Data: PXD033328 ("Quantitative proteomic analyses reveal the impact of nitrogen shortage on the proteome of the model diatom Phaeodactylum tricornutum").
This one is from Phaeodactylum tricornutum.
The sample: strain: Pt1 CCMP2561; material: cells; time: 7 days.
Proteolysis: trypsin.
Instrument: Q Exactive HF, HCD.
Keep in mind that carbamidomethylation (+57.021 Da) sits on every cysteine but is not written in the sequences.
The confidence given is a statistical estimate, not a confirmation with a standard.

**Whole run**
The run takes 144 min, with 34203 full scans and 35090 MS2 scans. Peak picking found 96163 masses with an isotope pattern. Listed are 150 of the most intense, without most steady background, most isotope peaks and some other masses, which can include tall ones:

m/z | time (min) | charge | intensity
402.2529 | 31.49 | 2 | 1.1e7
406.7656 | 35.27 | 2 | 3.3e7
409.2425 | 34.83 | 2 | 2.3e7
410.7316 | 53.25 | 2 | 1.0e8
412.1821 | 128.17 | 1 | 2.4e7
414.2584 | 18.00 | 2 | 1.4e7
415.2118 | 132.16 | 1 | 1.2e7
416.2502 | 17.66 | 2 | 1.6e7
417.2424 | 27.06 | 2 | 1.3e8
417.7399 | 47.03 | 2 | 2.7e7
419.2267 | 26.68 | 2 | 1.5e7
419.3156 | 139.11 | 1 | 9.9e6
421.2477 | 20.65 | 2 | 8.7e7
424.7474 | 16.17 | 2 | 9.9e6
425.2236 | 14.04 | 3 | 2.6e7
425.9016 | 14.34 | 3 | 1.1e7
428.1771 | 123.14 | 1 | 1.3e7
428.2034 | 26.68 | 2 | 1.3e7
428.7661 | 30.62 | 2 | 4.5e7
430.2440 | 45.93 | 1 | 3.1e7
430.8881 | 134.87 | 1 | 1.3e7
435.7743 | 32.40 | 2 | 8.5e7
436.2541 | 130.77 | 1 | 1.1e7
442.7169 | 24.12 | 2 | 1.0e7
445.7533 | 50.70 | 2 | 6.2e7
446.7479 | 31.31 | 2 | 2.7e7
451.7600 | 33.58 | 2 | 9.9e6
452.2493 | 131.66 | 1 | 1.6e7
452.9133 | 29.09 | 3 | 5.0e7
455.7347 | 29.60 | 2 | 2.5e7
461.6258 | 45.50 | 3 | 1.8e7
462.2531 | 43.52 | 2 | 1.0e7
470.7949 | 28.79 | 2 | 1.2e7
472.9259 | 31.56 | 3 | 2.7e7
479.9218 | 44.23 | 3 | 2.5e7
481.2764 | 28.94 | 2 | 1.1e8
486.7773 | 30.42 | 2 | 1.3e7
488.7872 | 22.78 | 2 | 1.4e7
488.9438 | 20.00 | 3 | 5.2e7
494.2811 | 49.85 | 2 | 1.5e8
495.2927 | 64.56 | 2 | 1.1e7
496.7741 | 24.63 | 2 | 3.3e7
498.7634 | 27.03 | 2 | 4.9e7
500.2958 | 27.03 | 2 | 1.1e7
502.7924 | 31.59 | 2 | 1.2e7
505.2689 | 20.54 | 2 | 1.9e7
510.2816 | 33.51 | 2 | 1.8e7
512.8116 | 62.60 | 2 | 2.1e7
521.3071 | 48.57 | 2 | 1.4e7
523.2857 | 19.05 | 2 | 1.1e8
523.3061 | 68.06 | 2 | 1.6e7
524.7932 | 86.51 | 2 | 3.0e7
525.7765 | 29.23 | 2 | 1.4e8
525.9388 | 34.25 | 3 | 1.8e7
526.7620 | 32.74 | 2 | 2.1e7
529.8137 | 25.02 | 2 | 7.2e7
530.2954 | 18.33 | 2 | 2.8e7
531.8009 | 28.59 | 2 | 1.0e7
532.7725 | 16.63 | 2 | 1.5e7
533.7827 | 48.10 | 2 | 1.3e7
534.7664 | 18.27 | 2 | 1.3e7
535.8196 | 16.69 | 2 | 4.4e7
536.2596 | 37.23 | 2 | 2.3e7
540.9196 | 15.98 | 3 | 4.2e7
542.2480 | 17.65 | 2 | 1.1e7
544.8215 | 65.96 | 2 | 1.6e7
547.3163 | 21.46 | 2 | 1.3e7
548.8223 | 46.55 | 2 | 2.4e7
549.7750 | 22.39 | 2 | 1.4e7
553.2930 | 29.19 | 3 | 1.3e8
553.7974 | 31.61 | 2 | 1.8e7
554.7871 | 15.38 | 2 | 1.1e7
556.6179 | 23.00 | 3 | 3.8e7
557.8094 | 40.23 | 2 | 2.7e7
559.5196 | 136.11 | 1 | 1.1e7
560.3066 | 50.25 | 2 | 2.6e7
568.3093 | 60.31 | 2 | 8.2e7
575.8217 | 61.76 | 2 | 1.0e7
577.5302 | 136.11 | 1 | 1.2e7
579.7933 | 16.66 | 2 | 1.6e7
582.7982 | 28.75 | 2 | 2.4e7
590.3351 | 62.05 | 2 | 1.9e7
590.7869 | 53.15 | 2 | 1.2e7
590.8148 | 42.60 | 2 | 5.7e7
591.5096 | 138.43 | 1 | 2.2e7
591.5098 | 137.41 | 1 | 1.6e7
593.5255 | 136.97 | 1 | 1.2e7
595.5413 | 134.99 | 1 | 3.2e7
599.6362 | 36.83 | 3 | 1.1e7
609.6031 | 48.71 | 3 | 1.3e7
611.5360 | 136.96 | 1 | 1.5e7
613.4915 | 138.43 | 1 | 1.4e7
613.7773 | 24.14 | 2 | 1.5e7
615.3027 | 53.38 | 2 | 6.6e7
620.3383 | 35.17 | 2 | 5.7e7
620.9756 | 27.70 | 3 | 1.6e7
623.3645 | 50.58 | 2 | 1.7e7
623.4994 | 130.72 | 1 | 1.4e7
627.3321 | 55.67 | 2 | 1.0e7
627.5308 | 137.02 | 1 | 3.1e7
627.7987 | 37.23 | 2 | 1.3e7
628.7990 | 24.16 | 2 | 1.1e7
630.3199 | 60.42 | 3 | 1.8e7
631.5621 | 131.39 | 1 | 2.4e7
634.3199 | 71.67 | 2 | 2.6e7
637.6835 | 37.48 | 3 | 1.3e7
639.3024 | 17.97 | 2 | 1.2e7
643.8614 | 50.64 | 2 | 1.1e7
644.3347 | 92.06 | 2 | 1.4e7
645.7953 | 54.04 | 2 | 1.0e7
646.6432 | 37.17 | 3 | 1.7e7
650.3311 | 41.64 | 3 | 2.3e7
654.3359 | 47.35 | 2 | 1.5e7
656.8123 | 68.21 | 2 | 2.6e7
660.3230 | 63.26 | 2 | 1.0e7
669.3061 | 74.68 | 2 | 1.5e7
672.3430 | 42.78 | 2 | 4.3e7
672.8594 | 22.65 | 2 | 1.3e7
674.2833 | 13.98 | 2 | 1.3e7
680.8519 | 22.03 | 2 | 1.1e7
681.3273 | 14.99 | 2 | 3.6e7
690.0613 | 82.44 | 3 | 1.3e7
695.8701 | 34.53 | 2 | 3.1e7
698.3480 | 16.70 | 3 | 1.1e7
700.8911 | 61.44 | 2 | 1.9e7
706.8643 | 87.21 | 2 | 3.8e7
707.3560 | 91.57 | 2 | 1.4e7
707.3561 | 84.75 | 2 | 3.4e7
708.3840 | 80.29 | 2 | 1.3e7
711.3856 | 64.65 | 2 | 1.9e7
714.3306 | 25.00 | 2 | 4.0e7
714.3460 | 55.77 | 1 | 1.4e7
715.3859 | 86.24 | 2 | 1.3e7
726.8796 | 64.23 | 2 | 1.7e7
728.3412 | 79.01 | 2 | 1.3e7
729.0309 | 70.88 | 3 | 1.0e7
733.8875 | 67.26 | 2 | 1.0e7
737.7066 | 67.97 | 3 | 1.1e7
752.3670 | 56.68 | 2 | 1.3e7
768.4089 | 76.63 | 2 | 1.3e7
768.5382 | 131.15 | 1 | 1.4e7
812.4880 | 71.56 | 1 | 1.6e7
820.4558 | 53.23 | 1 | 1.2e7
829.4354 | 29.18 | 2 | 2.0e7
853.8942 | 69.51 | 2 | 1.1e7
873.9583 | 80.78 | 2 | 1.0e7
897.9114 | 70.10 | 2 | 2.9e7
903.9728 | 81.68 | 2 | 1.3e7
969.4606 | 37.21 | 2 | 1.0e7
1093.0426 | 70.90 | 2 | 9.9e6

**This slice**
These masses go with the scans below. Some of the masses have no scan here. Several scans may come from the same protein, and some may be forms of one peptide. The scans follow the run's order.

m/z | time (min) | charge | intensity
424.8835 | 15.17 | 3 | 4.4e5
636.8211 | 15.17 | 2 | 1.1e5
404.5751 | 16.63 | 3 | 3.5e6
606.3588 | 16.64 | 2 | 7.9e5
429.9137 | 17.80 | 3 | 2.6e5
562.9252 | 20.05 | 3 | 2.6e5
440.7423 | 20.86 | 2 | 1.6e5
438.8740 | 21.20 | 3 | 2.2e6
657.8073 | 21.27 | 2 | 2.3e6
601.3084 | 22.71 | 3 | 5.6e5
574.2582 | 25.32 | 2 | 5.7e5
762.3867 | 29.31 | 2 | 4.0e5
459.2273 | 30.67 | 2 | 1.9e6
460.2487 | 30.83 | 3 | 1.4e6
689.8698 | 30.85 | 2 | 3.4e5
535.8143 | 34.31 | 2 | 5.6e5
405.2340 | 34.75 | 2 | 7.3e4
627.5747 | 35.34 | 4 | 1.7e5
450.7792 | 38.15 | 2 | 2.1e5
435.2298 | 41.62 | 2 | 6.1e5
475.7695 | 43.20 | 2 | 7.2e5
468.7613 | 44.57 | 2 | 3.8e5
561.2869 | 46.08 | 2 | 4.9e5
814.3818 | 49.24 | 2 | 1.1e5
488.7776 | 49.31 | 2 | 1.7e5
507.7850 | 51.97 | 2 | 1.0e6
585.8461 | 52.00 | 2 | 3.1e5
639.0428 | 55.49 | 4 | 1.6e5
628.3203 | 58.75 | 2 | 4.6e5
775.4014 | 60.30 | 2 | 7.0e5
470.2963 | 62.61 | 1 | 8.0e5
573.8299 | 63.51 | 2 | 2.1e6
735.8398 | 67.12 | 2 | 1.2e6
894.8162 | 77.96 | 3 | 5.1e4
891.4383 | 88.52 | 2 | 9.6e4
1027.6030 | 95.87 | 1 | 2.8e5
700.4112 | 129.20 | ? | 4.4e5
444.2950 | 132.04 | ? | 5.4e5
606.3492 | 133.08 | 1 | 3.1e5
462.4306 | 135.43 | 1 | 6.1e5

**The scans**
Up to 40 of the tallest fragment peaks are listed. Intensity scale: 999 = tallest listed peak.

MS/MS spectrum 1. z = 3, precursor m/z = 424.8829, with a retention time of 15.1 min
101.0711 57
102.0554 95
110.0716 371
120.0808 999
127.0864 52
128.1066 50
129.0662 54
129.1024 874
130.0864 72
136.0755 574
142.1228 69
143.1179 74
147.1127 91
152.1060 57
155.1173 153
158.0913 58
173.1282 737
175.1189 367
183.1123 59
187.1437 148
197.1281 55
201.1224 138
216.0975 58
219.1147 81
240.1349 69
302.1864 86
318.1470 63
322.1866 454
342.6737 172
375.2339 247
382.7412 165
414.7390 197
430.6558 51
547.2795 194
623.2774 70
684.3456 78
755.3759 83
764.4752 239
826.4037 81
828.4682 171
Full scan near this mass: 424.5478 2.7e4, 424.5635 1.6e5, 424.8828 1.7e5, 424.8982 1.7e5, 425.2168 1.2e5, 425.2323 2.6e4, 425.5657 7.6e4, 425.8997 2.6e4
Ions assigned: y1 = 175.1189; y3 = 375.2339; y5 = 547.2795; y6 = 684.3456; y6^2+ = 342.6737; y7 = 755.3759; y8 = 826.4037; b2 = 201.1224; y1-17 = 158.0913; b2-18 = 183.1123; a2 = 173.1282; internal-M(+15.99)VA = 318.1470; H immonium = 110.0716
Match: TVM(+15.99)VAAHGN(+0.98)SLR [secure]
Source protein: Phosphoglycerate mutase (PGAM_6, B7FU06)

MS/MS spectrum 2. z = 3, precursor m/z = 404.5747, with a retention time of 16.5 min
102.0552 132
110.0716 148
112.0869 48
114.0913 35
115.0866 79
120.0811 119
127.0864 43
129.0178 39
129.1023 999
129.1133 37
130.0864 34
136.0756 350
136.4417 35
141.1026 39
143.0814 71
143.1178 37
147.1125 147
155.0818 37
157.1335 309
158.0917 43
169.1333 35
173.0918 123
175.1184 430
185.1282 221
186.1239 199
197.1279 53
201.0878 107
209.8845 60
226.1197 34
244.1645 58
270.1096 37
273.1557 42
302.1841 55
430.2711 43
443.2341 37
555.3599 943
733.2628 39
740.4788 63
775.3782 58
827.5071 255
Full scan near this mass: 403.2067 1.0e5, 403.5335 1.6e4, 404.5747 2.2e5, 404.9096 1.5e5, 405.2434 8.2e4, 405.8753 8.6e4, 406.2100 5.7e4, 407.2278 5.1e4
Ions assigned: y1 = 175.1184; y5 = 555.3599; y7 = 740.4788; y8 = 827.5071; b2 = 185.1282; y1-17 = 158.0917; a2 = 157.1335; internal-SGK = 273.1557; E immonium = 102.0552; R-17 immonium = 112.0869; R immonium = 129.1133
Match: LAAESGKPVLAR [probable]
Source protein: Vacuolar ATP synthase subunit D (PHATRDRAFT_51058, B7G360)

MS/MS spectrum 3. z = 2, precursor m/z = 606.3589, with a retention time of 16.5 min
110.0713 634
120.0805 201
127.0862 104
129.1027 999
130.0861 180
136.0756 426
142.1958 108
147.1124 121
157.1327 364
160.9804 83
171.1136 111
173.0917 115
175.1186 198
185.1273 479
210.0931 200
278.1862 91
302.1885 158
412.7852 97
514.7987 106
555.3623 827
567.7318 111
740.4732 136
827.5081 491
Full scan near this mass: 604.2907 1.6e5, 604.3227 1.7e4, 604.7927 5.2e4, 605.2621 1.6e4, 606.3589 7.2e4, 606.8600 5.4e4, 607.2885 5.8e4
The same neutral mass as scan 2, at another charge and at about the same time. The peaks in common include that scan's b2, y1, y5, y7 and y8.
Ions assigned: y1 = 175.1186; y5 = 555.3623; y7 = 740.4732; y8 = 827.5081; b2 = 185.1273; a2 = 157.1327
Match: LAAESGKPVLAR [probable]
Source protein: Vacuolar ATP synthase subunit D (PHATRDRAFT_51058, B7G360)

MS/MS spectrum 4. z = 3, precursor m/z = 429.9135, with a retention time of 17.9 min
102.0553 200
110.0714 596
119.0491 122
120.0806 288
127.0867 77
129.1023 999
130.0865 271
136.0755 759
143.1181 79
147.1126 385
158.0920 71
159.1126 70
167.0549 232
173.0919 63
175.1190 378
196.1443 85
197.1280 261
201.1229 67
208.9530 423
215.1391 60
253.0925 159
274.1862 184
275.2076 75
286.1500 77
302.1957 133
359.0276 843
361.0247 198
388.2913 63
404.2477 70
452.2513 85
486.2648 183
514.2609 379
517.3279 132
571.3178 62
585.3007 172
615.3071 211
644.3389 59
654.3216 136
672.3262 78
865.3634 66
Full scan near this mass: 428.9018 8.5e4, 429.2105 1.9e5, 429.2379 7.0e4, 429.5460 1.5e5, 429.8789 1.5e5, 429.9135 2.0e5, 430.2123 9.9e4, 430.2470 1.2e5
Ions assigned: y1 = 147.1126; y2 = 275.2076; y3 = 388.2913; y4 = 517.3279; b2 = 286.1500; b4 = 514.2609; b5 = 585.3007; b6 = 672.3262; b10^2+ = 571.3178; y1-18 = 129.1023; y1-17 = 130.0865; b6-18 = 654.3216; a1 = 102.0553; a4 = 486.2648; a6 = 644.3389
Match: ERLDASVELKK [secure]
Source protein: ATP synthase epsilon chain, chloroplastic (atpE, A0T0D1)

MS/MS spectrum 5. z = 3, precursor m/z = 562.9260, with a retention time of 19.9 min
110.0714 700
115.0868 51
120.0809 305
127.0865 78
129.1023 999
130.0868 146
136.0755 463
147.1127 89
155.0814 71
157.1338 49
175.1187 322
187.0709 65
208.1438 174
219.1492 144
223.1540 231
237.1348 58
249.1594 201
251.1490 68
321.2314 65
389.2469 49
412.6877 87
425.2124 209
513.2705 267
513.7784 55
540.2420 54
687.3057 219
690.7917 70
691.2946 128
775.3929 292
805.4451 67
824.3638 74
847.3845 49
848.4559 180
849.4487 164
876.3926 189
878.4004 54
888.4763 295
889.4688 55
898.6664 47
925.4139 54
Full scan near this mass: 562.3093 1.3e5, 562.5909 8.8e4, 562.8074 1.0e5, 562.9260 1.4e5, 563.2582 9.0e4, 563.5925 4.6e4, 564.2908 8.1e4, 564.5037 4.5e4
Ions assigned: y1 = 175.1187; y3 = 425.2124; y4 = 540.2420; y5 = 687.3057; y6 = 824.3638; y6^2+ = 412.6877; y7 = 925.4139; H immonium = 110.0714; F immonium = 120.0809; Y immonium = 136.0755
Match: IKDAM(+15.99)DATHFDSYR via the M+1 peak [probable]
Source protein: Uncharacterized protein (PTTT1_LOCUS3872, A0A8J9X0I1)

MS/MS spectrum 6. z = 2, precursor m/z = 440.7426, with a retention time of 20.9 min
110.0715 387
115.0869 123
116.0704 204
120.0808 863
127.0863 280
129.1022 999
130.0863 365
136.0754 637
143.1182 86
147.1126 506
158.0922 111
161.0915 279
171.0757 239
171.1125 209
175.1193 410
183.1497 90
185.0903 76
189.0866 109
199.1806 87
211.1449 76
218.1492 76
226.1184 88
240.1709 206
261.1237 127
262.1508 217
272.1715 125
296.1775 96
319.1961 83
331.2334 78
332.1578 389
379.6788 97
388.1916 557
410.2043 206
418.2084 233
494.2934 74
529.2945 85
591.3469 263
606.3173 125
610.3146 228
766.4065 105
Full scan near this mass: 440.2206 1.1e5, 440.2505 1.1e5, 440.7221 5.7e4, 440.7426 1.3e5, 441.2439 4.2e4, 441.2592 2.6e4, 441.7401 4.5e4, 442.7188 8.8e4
Ions assigned: y1 = 147.1126; y3 = 331.2334; y4 = 494.2934; y5 = 591.3469; y5^2+ = 296.1775; b2 = 189.0866; y1-18 = 129.1022; y1-17 = 130.0863; b2-18 = 171.0757; a2 = 161.0915; internal-PYA = 332.1578; Y immonium = 136.0754
Match: TSTPYALK [secure]
Source protein: Uncharacterized protein (PTTT1_LOCUS3872, A0A8J9X0I1)

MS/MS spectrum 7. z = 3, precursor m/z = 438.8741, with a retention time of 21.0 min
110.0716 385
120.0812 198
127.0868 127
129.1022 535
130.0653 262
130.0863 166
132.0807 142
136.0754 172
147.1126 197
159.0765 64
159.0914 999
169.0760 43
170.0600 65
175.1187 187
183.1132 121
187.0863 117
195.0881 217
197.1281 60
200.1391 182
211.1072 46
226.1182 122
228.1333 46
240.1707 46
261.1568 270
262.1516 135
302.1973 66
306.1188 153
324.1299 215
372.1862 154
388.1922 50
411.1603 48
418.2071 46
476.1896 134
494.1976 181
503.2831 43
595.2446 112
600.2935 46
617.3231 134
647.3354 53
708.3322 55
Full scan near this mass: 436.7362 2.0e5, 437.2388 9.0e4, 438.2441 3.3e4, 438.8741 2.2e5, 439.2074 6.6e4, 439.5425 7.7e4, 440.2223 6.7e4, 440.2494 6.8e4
Ions assigned: y1 = 147.1126; y2 = 261.1568; y4 = 503.2831; y5 = 617.3231; b2 = 195.0881; b3 = 324.1299; b4 = 411.1603; y1-18 = 129.1022; y1-17 = 130.0863; y3-18 = 372.1862; y3-17^2+ = 187.0863; y5-17 = 600.2935; b3-18 = 306.1188; b5-18 = 494.1976; internal-NL-28 = 200.1391; internal-NL = 228.1333; H immonium = 110.0716; W immonium = 159.0914
Match: HGESTWNLENK [secure]
Source protein: Phosphoglycerate mutase (PGAM_6, B7FU06)

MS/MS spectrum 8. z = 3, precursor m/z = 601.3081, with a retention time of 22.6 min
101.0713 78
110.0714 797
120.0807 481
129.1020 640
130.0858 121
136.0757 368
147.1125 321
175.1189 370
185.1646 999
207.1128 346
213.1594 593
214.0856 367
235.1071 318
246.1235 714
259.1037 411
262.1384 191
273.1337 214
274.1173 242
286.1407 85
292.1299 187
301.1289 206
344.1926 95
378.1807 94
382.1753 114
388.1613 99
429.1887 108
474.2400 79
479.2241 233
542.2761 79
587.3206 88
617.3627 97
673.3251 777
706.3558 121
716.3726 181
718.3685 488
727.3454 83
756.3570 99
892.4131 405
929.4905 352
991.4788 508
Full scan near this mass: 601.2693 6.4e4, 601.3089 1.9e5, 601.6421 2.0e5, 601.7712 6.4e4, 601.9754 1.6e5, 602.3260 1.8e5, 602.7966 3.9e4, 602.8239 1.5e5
Ions assigned: y1 = 147.1125; y2 = 262.1384; b2 = 301.1289; b4 = 429.1887; b5 = 542.2761; b7 = 727.3454; y1-18 = 129.1020; y1-17 = 130.0858; a2 = 273.1337; internal-GLD = 286.1407; internal-YGA = 292.1299; Q immonium = 101.0713; H immonium = 110.0714; Y immonium = 136.0757
Match: HYGALQGLDKQETVDK [probable]
Source protein: Phosphoglycerate mutase (PGAM_6, B7FU06)

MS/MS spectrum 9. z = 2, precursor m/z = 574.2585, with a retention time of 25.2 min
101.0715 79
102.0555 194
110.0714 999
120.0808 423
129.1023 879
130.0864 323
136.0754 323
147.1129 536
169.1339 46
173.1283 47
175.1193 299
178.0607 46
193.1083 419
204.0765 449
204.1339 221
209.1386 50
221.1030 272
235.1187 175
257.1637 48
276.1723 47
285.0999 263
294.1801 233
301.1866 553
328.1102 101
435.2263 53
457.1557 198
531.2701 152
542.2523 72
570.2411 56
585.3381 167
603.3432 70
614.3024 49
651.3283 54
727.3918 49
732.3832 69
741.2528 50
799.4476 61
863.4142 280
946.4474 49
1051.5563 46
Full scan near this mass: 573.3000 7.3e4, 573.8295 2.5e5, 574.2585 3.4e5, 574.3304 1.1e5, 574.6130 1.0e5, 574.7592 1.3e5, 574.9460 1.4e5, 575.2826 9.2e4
Ions assigned: y1 = 147.1129; y2 = 294.1801; y5 = 651.3283; y7 = 863.4142; b2 = 285.0999; b6 = 741.2528; y1-18 = 129.1023; y1-17 = 130.0864; y2-18 = 276.1723; y8-64 = 946.4474; b2-64 = 221.1030; internal-PDDE = 457.1557; internal-PDDEL = 570.2411; E immonium = 102.0555; H immonium = 110.0714; F immonium = 120.0808
Match: HM(+15.99)PDDELFK [secure]
Source protein: Citrate synthase (PHATRDRAFT_30145, B7G9P5)

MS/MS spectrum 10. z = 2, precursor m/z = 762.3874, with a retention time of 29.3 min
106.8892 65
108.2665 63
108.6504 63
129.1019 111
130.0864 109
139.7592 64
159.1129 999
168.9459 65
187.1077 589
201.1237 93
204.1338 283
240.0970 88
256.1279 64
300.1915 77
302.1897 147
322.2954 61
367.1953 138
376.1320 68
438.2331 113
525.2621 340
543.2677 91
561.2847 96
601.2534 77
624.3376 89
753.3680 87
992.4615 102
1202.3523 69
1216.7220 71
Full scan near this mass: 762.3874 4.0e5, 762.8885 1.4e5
Ions assigned: y2 = 204.1338; y3 = 367.1953; y4 = 438.2331; y5 = 525.2621; y6 = 624.3376; y7 = 753.3680; b2 = 187.1077; b3 = 300.1915; y1-18 = 129.1019; y1-17 = 130.0864; y9-17 = 992.4615; a2 = 159.1129; internal-LS = 201.1237
Match: SVLSQQQEVSAYGK [secure]
Source protein: MIR domain-containing protein (PTTT1_LOCUS23279, A0A8J9S5C5)

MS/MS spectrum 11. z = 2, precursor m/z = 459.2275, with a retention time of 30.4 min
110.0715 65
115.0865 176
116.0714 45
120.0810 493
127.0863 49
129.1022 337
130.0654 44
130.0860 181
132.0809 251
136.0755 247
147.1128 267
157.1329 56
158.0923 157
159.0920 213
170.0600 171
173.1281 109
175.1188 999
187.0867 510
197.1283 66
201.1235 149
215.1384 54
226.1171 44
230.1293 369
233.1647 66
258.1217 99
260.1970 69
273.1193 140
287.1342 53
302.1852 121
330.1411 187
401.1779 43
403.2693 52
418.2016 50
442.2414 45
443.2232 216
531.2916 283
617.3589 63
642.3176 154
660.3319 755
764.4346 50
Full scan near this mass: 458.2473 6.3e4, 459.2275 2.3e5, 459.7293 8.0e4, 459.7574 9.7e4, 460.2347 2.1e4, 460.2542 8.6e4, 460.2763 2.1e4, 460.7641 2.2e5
Ions assigned: y1 = 175.1188; y3 = 418.2016; y4 = 531.2916; y5 = 660.3319; b2 = 258.1217; y1-17 = 158.0923; y2-17 = 287.1342; y3-17 = 401.1779; y5-18 = 642.3176; a2 = 230.1293; W immonium = 159.0920
Match: AWELNER [probable]
Source protein: Phosphoglycerate mutase (PGAM_6, B7FU06)

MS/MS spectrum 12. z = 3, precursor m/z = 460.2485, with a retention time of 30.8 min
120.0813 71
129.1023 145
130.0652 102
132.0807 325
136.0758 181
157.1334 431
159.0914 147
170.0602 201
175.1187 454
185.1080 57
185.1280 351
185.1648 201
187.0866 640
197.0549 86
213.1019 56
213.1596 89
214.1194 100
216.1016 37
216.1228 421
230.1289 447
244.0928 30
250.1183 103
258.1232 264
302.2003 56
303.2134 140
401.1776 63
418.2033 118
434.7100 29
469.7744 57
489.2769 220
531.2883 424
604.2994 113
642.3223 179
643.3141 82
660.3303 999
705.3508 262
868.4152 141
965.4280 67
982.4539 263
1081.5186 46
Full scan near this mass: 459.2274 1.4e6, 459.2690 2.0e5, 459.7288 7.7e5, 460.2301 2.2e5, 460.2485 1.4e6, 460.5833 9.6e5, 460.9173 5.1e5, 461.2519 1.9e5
Ions assigned: y1 = 175.1187; y2 = 303.2134; y4 = 489.2769; y5 = 604.2994; y6 = 705.3508; y7 = 868.4152; y7^2+ = 434.7100; y8 = 982.4539; y9 = 1081.5186; b2 = 185.1280; y8-17 = 965.4280; a2 = 157.1334; Y immonium = 136.0758
Match: IALVNYTDGEKR [secure]
Source protein: Large ribosomal subunit protein uL2c (rpl2, A0T0I1)

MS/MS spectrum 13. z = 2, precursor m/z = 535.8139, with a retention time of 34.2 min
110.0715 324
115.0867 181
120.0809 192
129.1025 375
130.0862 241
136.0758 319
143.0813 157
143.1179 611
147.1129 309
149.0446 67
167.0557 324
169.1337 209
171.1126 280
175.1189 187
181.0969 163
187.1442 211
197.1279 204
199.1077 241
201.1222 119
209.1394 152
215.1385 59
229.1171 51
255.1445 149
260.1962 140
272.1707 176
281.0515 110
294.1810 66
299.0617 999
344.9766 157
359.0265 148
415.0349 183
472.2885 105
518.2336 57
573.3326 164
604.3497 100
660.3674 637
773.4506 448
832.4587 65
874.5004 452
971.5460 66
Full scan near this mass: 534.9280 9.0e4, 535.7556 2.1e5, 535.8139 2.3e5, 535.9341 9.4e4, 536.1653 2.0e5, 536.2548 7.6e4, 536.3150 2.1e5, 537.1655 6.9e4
Ions assigned: y1 = 175.1189; y2 = 272.1707; y4 = 472.2885; y5 = 573.3326; y6 = 660.3674; y7 = 773.4506; y8 = 874.5004; y9 = 971.5460; b2 = 197.1279; y2-17 = 255.1445; a2 = 169.1337
Match: VPTISTTVPR [secure]
Source protein: Uncharacterized protein (PHATRDRAFT_31367, B7GEN5)

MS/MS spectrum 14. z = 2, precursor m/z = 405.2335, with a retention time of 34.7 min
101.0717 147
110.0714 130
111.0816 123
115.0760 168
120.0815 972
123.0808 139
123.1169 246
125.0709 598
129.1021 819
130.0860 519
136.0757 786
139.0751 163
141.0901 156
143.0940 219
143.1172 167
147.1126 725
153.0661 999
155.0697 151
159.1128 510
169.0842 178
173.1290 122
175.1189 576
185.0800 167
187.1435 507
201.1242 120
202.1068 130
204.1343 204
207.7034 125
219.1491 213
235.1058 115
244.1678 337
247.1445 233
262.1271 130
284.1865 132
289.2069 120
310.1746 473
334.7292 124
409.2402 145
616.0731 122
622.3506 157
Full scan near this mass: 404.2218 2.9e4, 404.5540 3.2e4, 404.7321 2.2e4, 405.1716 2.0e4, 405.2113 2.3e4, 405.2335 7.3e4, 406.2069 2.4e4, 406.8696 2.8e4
Ions assigned: no assignments
Match: unknown

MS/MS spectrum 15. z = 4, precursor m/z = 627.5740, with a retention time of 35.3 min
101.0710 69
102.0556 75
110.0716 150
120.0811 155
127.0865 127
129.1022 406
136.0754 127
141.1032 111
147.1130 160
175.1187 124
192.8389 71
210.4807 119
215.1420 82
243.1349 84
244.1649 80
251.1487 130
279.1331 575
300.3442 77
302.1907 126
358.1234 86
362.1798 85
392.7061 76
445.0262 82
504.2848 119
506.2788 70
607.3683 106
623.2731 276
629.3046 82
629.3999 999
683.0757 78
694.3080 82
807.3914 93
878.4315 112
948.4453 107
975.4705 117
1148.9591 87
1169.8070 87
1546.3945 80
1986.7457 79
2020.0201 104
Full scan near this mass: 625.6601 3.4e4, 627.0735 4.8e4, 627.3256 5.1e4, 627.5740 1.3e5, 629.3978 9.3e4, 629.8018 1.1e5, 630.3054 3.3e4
Ions assigned: y1 = 147.1130; y6 = 807.3914; y7 = 878.4315; y8 = 975.4705; b2 = 251.1487; b5 = 623.2731; b6 = 694.3080; y1-18 = 129.1022; b3-18 = 362.1798; Q immonium = 101.0710; E immonium = 102.0556; H immonium = 110.0716; F immonium = 120.0811
Match: HLENEAPSNKPLLSPAQEQQFK via the M+2 peak [probable]
Source protein: Uncharacterized protein (PTTT1_LOCUS3872, A0A8J9X0I1)

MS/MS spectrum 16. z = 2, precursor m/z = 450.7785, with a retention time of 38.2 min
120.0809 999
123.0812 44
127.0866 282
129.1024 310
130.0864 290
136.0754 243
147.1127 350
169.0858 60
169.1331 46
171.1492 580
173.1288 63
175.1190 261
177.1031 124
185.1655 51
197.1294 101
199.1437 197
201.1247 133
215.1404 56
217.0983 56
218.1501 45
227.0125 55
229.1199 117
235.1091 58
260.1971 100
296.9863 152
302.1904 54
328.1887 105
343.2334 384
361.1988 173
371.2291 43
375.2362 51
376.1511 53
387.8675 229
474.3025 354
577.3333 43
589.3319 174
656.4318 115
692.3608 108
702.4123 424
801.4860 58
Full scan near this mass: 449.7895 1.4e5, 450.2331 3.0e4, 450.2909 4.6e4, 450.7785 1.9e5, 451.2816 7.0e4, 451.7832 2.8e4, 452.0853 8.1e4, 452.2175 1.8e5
Ions assigned: y1 = 175.1190; y3 = 375.2362; y4 = 474.3025; y5 = 589.3319; y6 = 702.4123; y7 = 801.4860; b2 = 199.1437; a2 = 171.1492; internal-VLD = 328.1887
Match: VVLDVVTR [secure]
Source protein: Glycoside hydrolase family 5 domain-containing protein (PHATRDRAFT_1372, B7GA46)

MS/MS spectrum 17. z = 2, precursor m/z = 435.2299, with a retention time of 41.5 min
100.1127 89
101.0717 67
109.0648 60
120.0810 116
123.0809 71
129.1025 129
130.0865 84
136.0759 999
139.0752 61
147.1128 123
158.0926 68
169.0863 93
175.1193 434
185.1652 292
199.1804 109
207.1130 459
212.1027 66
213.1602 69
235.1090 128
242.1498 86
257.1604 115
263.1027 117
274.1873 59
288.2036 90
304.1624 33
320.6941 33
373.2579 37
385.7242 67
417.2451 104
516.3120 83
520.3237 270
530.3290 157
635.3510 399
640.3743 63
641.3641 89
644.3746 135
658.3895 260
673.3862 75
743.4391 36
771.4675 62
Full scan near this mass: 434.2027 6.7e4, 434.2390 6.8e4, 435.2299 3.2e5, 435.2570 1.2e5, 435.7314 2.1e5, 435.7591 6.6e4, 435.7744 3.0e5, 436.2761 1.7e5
Ions assigned: y1 = 175.1193; y2 = 274.1873; y3 = 373.2579; y4 = 520.3237; y5 = 635.3510; b2 = 235.1090; y1-17 = 158.0926; y2-17 = 257.1604; a2 = 207.1130; internal-DF = 263.1027; F immonium = 120.0810; Y immonium = 136.0759
Match: AYDFVVR [secure]
Source protein: Cytochrome c oxidase subunit 1 (cox1, F1DGN0)

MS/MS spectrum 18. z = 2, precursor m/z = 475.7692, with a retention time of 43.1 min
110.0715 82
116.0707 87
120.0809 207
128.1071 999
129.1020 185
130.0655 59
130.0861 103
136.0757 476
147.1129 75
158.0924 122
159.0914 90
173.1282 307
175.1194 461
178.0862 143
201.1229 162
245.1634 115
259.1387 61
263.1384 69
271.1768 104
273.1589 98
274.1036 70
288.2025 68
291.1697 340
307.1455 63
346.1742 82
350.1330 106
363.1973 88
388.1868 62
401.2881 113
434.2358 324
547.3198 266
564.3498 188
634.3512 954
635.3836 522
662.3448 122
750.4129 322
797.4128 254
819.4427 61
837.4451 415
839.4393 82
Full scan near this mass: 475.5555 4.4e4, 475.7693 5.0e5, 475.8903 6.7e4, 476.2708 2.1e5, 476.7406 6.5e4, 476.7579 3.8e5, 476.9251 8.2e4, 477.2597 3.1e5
Ions assigned: y1 = 175.1194; y2 = 288.2025; y3 = 401.2881; y4 = 564.3498; y5 = 635.3836; y6 = 750.4129; y7 = 837.4451; b2 = 201.1229; y1-17 = 158.0924; y2-17 = 271.1768; y4-17 = 547.3198; a2 = 173.1282; internal-SDA = 274.1036; internal-DAY = 350.1330; Y immonium = 136.0757
Match: LSDAYILR [secure]
Source protein: Large ribosomal subunit protein uL2c (rpl2, A0T0I1)

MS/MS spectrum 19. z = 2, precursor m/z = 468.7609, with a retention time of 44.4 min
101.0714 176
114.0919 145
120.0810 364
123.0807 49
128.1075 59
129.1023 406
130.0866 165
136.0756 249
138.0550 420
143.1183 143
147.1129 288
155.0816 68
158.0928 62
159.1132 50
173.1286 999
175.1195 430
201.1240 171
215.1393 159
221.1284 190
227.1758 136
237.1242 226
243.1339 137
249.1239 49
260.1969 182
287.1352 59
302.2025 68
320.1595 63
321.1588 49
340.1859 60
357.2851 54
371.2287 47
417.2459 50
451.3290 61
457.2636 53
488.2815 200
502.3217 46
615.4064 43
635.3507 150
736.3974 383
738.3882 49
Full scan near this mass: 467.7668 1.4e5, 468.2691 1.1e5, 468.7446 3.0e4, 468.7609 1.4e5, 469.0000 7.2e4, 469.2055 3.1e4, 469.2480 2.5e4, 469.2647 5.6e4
Ions assigned: y1 = 175.1195; y3 = 417.2459; y4 = 488.2815; y5 = 635.3507; y6 = 736.3974; b2 = 201.1240; y1-17 = 158.0928; y2-17 = 287.1352; a2 = 173.1286; internal-LE-28 = 215.1393; internal-TF-28 = 221.1284; internal-LE = 243.1339; internal-TF = 249.1239; internal-TFA = 320.1595; F immonium = 120.0810
Match: TVTFALER [secure]
Source protein: SET domain-containing protein (PHATRDRAFT_40329, B7GB49)

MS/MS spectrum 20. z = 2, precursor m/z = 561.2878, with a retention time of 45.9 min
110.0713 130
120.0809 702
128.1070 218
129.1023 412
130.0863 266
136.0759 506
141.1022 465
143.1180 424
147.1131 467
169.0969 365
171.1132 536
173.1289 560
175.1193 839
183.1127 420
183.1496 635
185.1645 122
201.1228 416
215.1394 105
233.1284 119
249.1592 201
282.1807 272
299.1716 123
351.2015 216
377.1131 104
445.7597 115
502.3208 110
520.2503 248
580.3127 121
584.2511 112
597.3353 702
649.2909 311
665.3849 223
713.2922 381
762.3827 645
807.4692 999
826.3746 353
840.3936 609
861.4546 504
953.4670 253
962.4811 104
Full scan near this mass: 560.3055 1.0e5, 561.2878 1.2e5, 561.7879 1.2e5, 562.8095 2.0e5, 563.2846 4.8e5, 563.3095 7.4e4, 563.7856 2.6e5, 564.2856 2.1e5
Ions assigned: y1 = 147.1131; y3 = 351.2015; y7 = 840.3936; y8 = 953.4670; b2 = 169.0969; b3 = 282.1807; y1-18 = 129.1023; y1-17 = 130.0863; a2 = 141.1022; internal-SCE = 377.1131; F immonium = 120.0809
Match: APISCEIGFK [probable]
Source protein: Uncharacterized protein (PTTT1_LOCUS23219, A0A8J9X6T4)

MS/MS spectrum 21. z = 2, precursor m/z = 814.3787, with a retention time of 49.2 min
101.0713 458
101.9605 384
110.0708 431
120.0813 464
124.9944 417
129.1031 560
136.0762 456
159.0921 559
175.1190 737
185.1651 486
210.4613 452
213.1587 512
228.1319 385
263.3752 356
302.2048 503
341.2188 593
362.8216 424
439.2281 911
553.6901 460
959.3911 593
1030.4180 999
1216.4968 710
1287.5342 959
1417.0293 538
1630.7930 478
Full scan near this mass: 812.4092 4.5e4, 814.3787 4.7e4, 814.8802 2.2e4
Ions assigned: y1 = 175.1190; y3 = 439.2281; y8 = 959.3911; y9 = 1030.4180; y10 = 1216.4968; y11 = 1287.5342; b2 = 213.1587; b3 = 341.2188; a2 = 185.1651; internal-VQ = 228.1319; Q immonium = 101.0713; Y immonium = 136.0762; W immonium = 159.0921
Match: IVQAWASCASDYTR [secure]
Source protein: Gamma-soluble NSF attachment protein (PTTT1_LOCUS22374, A0A8J9TLP1)

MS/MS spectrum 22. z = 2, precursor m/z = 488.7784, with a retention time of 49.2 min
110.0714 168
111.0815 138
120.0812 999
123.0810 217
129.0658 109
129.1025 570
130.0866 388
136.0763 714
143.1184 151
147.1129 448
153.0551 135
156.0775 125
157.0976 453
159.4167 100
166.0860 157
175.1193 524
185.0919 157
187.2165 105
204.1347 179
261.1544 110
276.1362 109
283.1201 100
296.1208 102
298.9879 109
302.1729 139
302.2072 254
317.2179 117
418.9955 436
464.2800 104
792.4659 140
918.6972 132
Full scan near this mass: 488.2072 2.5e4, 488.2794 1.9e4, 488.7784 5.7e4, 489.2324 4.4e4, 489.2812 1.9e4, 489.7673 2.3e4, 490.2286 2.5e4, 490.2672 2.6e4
Ions assigned: y1 = 147.1129; y2 = 204.1347; y3 = 317.2179; y7 = 792.4659; b2 = 185.0919; y1-18 = 129.1025; y1-17 = 130.0866; a2 = 157.0976; F immonium = 120.0812
Match: SPSIQFLGK [secure]
Source protein: Lipoamide acyltransferase component of branched-chain alpha-keto acid dehydrogenase complex, mitochondrial (PHATRDRAFT_45557, B7FY32)

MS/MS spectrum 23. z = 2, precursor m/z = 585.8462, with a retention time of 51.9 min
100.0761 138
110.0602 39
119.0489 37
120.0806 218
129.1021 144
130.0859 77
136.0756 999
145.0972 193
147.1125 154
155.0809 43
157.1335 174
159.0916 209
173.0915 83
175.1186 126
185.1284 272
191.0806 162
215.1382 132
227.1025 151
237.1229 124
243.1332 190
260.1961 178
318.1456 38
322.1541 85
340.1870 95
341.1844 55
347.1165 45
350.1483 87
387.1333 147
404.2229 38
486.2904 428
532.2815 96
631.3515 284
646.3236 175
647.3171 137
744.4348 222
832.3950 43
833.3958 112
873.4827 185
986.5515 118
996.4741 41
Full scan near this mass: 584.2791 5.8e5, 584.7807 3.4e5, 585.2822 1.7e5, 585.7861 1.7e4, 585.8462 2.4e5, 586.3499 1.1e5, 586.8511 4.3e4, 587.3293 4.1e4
Ions assigned: y1 = 175.1186; y3 = 404.2229; y4 = 532.2815; y5 = 631.3515; y6 = 744.4348; y7 = 873.4827; y8 = 986.5515; b2 = 185.1284; a2 = 157.1335
Match: LALEIVQQTR [secure]
Source protein: Uncharacterized protein (PHATRDRAFT_31367, B7GEN5)

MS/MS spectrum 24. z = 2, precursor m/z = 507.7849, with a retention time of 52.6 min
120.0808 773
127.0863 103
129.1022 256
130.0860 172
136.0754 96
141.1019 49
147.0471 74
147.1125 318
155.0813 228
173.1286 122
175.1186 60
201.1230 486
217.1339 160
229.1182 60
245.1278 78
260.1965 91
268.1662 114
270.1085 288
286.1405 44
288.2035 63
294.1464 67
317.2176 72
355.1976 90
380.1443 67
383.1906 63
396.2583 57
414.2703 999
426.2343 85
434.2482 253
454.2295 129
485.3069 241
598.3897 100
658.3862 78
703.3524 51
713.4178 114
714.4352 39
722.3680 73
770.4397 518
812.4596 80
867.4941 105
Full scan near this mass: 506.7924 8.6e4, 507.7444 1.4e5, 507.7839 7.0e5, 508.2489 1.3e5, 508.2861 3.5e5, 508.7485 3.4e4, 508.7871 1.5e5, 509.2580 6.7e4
Ions assigned: y1 = 147.1125; y2 = 260.1965; y3 = 317.2176; y4 = 414.2703; y5 = 485.3069; y6 = 598.3897; y7 = 713.4178; y8 = 770.4397; y9 = 867.4941; y9^2+ = 434.2482; b2 = 245.1278; y1-18 = 129.1022; y1-17 = 130.0860; y4-18 = 396.2583; a2 = 217.1339; internal-PG-28 = 127.0863; internal-PG = 155.0813; internal-DI-28 = 201.1230; internal-DI = 229.1182; internal-PGL = 268.1662; internal-PGD = 270.1085; internal-GDI = 286.1405; internal-PGDI = 383.1906; internal-PGDIA = 454.2295; F immonium = 120.0808
Match: FPGDIAPGLK [secure]
Source protein: Protein fucoxanthin chlorophyll a/c protein (PTTT1_LOCUS43426, A0A8J9X5X0)

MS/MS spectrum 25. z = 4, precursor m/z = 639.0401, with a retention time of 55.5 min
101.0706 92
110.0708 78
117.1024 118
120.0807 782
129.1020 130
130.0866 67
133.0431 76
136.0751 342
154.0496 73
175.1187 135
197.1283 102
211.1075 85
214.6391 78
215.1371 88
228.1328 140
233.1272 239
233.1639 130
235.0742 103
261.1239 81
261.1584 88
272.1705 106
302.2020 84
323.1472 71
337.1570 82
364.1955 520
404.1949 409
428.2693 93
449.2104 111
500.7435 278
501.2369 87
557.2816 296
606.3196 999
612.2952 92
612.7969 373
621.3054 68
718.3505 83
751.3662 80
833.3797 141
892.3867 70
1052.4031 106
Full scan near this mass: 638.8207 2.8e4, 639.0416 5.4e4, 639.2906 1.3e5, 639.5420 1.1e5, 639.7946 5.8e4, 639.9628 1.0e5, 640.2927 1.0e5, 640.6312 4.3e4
Ions assigned: y1 = 175.1187; y2 = 272.1705; y3 = 428.2693; y3^2+ = 214.6391; y6^2+ = 364.1955; y9^2+ = 500.7435; y10^2+ = 557.2816; y11^2+ = 621.3054; y13^2+ = 751.3662; b7 = 892.3867; b8 = 1052.4031; y11-17^2+ = 612.7969; b4-18 = 449.2104; a2 = 215.1371; internal-PY-28 = 233.1272; internal-PY = 261.1239; Q immonium = 101.0706; H immonium = 110.0708; F immonium = 120.0807; C(cam) immonium = 133.0431; Y immonium = 136.0751
Match: EISHYFDCPYQLSADSPDRPR [probable]
Source protein: Protein phosphatase (PTTT1_LOCUS52620, A0A8J9XA82)

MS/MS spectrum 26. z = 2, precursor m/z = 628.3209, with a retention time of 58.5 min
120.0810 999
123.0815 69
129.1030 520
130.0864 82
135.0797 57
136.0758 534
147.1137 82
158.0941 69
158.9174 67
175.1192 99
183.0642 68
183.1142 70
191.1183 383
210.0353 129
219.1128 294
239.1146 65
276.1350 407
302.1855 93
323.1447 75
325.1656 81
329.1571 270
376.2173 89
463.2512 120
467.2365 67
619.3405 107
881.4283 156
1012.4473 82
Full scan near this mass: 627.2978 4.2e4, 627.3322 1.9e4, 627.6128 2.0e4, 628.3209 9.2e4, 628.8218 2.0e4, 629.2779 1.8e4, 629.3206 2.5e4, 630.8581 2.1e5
Ions assigned: y1 = 147.1137; y4 = 376.2173; y5 = 463.2512; y7 = 619.3405; y9 = 881.4283; b2 = 219.1128; b3 = 276.1350; y1-18 = 129.1030; y1-17 = 130.0864; a2 = 191.1183; F immonium = 120.0810
Match: AFGVFDGVSGATK [secure]
Source protein: Protein phosphatase (PTTT1_LOCUS52620, A0A8J9XA82)

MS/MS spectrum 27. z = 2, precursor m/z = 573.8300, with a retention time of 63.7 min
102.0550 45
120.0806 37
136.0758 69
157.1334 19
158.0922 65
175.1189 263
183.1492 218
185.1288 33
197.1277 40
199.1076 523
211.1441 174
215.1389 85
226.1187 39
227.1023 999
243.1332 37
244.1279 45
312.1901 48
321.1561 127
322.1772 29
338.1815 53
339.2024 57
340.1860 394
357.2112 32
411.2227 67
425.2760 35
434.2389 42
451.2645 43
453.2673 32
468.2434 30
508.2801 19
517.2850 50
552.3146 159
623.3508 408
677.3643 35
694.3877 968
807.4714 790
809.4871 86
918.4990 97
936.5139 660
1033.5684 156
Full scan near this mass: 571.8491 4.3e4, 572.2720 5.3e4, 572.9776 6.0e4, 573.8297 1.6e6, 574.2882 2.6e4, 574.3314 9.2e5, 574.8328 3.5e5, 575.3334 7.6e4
Ions assigned: y1 = 175.1189; y2 = 338.1815; y3 = 451.2645; y4 = 552.3146; y5 = 623.3508; y6 = 694.3877; y7 = 807.4714; y8 = 936.5139; y9 = 1033.5684; y9^2+ = 517.2850; b2 = 211.1441; b3 = 340.1860; b4 = 453.2673; y1-17 = 158.0922; y2-17 = 321.1561; y3-17 = 434.2389; y6-17 = 677.3643; y8-18 = 918.4990; y9-18^2+ = 508.2801; b3-18 = 322.1772; a2 = 183.1492; a3 = 312.1901; a4 = 425.2760; internal-IA-28 = 157.1334; internal-IA = 185.1288; internal-TI-18 = 197.1277; internal-PE-28 = 199.1076; internal-TI = 215.1389; internal-AAT-18 = 226.1187; internal-PE = 227.1023; internal-EI = 243.1332; internal-AAT = 244.1279; internal-IAAT = 357.2112; internal-PEIA = 411.2227; E immonium = 102.0550; Y immonium = 136.0758
Match: LPEIAATIYR [secure]
Source protein: Citrate synthase (PHATRDRAFT_30145, B7G9P5)

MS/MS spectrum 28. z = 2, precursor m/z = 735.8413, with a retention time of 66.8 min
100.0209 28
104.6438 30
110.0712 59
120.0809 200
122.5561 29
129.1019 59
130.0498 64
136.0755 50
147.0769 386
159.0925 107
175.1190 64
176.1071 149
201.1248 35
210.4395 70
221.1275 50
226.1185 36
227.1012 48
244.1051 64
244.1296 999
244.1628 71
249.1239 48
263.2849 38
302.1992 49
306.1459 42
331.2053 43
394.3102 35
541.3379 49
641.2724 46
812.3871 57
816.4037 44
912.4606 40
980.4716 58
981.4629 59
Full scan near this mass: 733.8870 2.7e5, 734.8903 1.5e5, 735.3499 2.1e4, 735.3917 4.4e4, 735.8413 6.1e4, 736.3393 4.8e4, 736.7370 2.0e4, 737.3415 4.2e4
Ions assigned: y2 = 244.1628; y5 = 541.3379; y7 = 816.4037; b2 = 249.1239; b3 = 306.1459; y1-18 = 129.1019; a2 = 221.1275; F immonium = 120.0809; Y immonium = 136.0755; W immonium = 159.0925
Match: FTGWYDCPLSPK [probable]
Source protein: Phosphoglycerate mutase (PGAM_6, B7FU06)

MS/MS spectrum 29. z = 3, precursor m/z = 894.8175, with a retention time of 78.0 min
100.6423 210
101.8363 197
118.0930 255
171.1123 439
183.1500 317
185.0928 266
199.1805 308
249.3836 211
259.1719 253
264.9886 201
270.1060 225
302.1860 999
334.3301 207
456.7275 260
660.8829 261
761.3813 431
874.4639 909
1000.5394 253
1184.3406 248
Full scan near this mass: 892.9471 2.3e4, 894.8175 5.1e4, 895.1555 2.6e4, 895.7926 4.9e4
Ions assigned: no assignments
Match: unassigned

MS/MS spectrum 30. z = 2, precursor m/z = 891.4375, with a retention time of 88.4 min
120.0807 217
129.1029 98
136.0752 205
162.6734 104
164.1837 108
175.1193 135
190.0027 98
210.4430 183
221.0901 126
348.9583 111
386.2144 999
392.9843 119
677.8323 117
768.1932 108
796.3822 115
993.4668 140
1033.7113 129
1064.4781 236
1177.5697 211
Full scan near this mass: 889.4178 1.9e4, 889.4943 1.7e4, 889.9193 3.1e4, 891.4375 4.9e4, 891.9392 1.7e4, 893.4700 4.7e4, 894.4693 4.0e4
Ions assigned: y1 = 175.1193; y3 = 386.2144; y8 = 993.4668; y10 = 1177.5697; b2 = 221.0901; Y immonium = 136.0752
Match: YGVEGVIASIEYDPNR [probable]
Source protein: Large ribosomal subunit protein uL2c (rpl2, A0T0I1)

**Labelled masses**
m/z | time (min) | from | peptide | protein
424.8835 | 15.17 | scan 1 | TVM(+15.99)VAAHGN(+0.98)SLR | Phosphoglycerate mutase (B7FU06)
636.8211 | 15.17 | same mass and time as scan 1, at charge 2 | TVM(+15.99)VAAHGN(+0.98)SLR | Phosphoglycerate mutase (B7FU06)
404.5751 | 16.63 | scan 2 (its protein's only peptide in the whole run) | LAAESGKPVLAR | Vacuolar ATP synthase subunit D (B7G360) (rests on one peptide)
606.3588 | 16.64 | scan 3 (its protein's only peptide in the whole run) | LAAESGKPVLAR | Vacuolar ATP synthase subunit D (B7G360) (rests on one peptide)
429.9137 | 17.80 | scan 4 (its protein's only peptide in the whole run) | ERLDASVELKK | atpE (rests on one peptide)
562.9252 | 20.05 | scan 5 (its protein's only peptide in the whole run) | IKDAM(+15.99)DATHFDSYR via the M+1 peak | Uncharacterized protein (A0A8J9X0I1) (rests on one peptide)
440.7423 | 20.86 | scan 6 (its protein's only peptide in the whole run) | TSTPYALK | Uncharacterized protein (A0A8J9X0I1) (rests on one peptide)
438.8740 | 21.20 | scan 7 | HGESTWNLENK | Phosphoglycerate mutase (B7FU06)
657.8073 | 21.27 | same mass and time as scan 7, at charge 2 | HGESTWNLENK | Phosphoglycerate mutase (B7FU06)
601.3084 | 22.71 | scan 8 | HYGALQGLDKQETVDK | Phosphoglycerate mutase (B7FU06)
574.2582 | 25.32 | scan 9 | HM(+15.99)PDDELFK | Citrate synthase (B7G9P5)
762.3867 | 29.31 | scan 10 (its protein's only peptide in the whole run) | SVLSQQQEVSAYGK | MIR domain-containing protein (A0A8J9S5C5) (rests on one peptide)
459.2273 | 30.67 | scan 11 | AWELNER | Phosphoglycerate mutase (B7FU06)
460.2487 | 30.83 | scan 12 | IALVNYTDGEKR | rpl2
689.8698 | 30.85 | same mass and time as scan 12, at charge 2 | IALVNYTDGEKR | rpl2
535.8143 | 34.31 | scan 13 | VPTISTTVPR | Uncharacterized protein (B7GEN5)
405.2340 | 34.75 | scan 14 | not assigned | -
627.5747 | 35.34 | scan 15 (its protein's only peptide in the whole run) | HLENEAPSNKPLLSPAQEQQFK via the M+2 peak | Uncharacterized protein (A0A8J9X0I1) (rests on one peptide)
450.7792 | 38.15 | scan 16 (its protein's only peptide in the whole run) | VVLDVVTR | Glycoside hydrolase family 5 domain-containing protein (B7GA46) (rests on one peptide)
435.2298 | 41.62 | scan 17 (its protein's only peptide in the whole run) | AYDFVVR | cox1 (rests on one peptide)
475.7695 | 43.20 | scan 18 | LSDAYILR | rpl2
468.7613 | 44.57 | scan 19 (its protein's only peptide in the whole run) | TVTFALER | SET domain-containing protein (B7GB49) (rests on one peptide)
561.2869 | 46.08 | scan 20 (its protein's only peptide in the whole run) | APISCEIGFK | Uncharacterized protein (A0A8J9X6T4) (rests on one peptide)
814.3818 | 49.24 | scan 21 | IVQAWASCASDYTR | Gamma-soluble NSF attachment protein (A0A8J9TLP1)
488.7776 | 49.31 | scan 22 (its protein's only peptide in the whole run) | SPSIQFLGK | Lipoamide acyltransferase component of branched-chain alpha-keto acid dehydrogenase complex, mitochondrial (B7FY32) (rests on one peptide)
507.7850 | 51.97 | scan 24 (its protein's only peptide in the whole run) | FPGDIAPGLK | Protein fucoxanthin chlorophyll a/c protein (A0A8J9X5X0) (rests on one peptide)
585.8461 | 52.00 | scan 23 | LALEIVQQTR | Uncharacterized protein (B7GEN5)
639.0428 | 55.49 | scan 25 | EISHYFDCPYQLSADSPDRPR | Protein phosphatase (A0A8J9XA82)
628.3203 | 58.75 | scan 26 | AFGVFDGVSGATK | Protein phosphatase (A0A8J9XA82)
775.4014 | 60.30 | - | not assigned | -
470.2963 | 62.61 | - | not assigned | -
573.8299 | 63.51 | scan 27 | LPEIAATIYR | Citrate synthase (B7G9P5)
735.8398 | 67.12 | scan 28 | FTGWYDCPLSPK | Phosphoglycerate mutase (B7FU06)
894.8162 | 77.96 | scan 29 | not assigned | -
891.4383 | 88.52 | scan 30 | YGVEGVIASIEYDPNR | rpl2
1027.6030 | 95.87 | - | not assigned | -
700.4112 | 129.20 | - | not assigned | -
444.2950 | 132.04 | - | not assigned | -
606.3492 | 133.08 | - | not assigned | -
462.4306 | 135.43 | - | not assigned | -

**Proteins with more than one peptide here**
- Scans 1, 7, 8, 11 and 28: 5 peptides of Phosphoglycerate mutase (PGAM_6, B7FU06). These scans cover residues 37-59, 110-132 and 203-214 of its 282 residues.
- Scans 5, 6 and 15: 3 peptides of Uncharacterized protein (PTTT1_LOCUS3872, A0A8J9X0I1). These scans cover residues 30-37 and 288-323 of its 325 residues.
- Scans 9 and 27: 2 peptides of Citrate synthase (PHATRDRAFT_30145, B7G9P5). These scans cover residues 216-225 and 375-383 of its 471 residues.
- Scans 12, 18 and 30: 3 peptides of Large ribosomal subunit protein uL2c (rpl2, A0T0I1). These scans cover residues 72-87, 91-102 and 265-272 of its 275 residues.
- Scans 13 and 23: 2 peptides of Uncharacterized protein (PHATRDRAFT_31367, B7GEN5). These scans cover residues 271-280 and 334-343 of its 819 residues.
- Scans 25 and 26: 2 peptides of Protein phosphatase (PTTT1_LOCUS52620, A0A8J9XA82). These scans cover residues 30-42 and 131-151 of its 248 residues.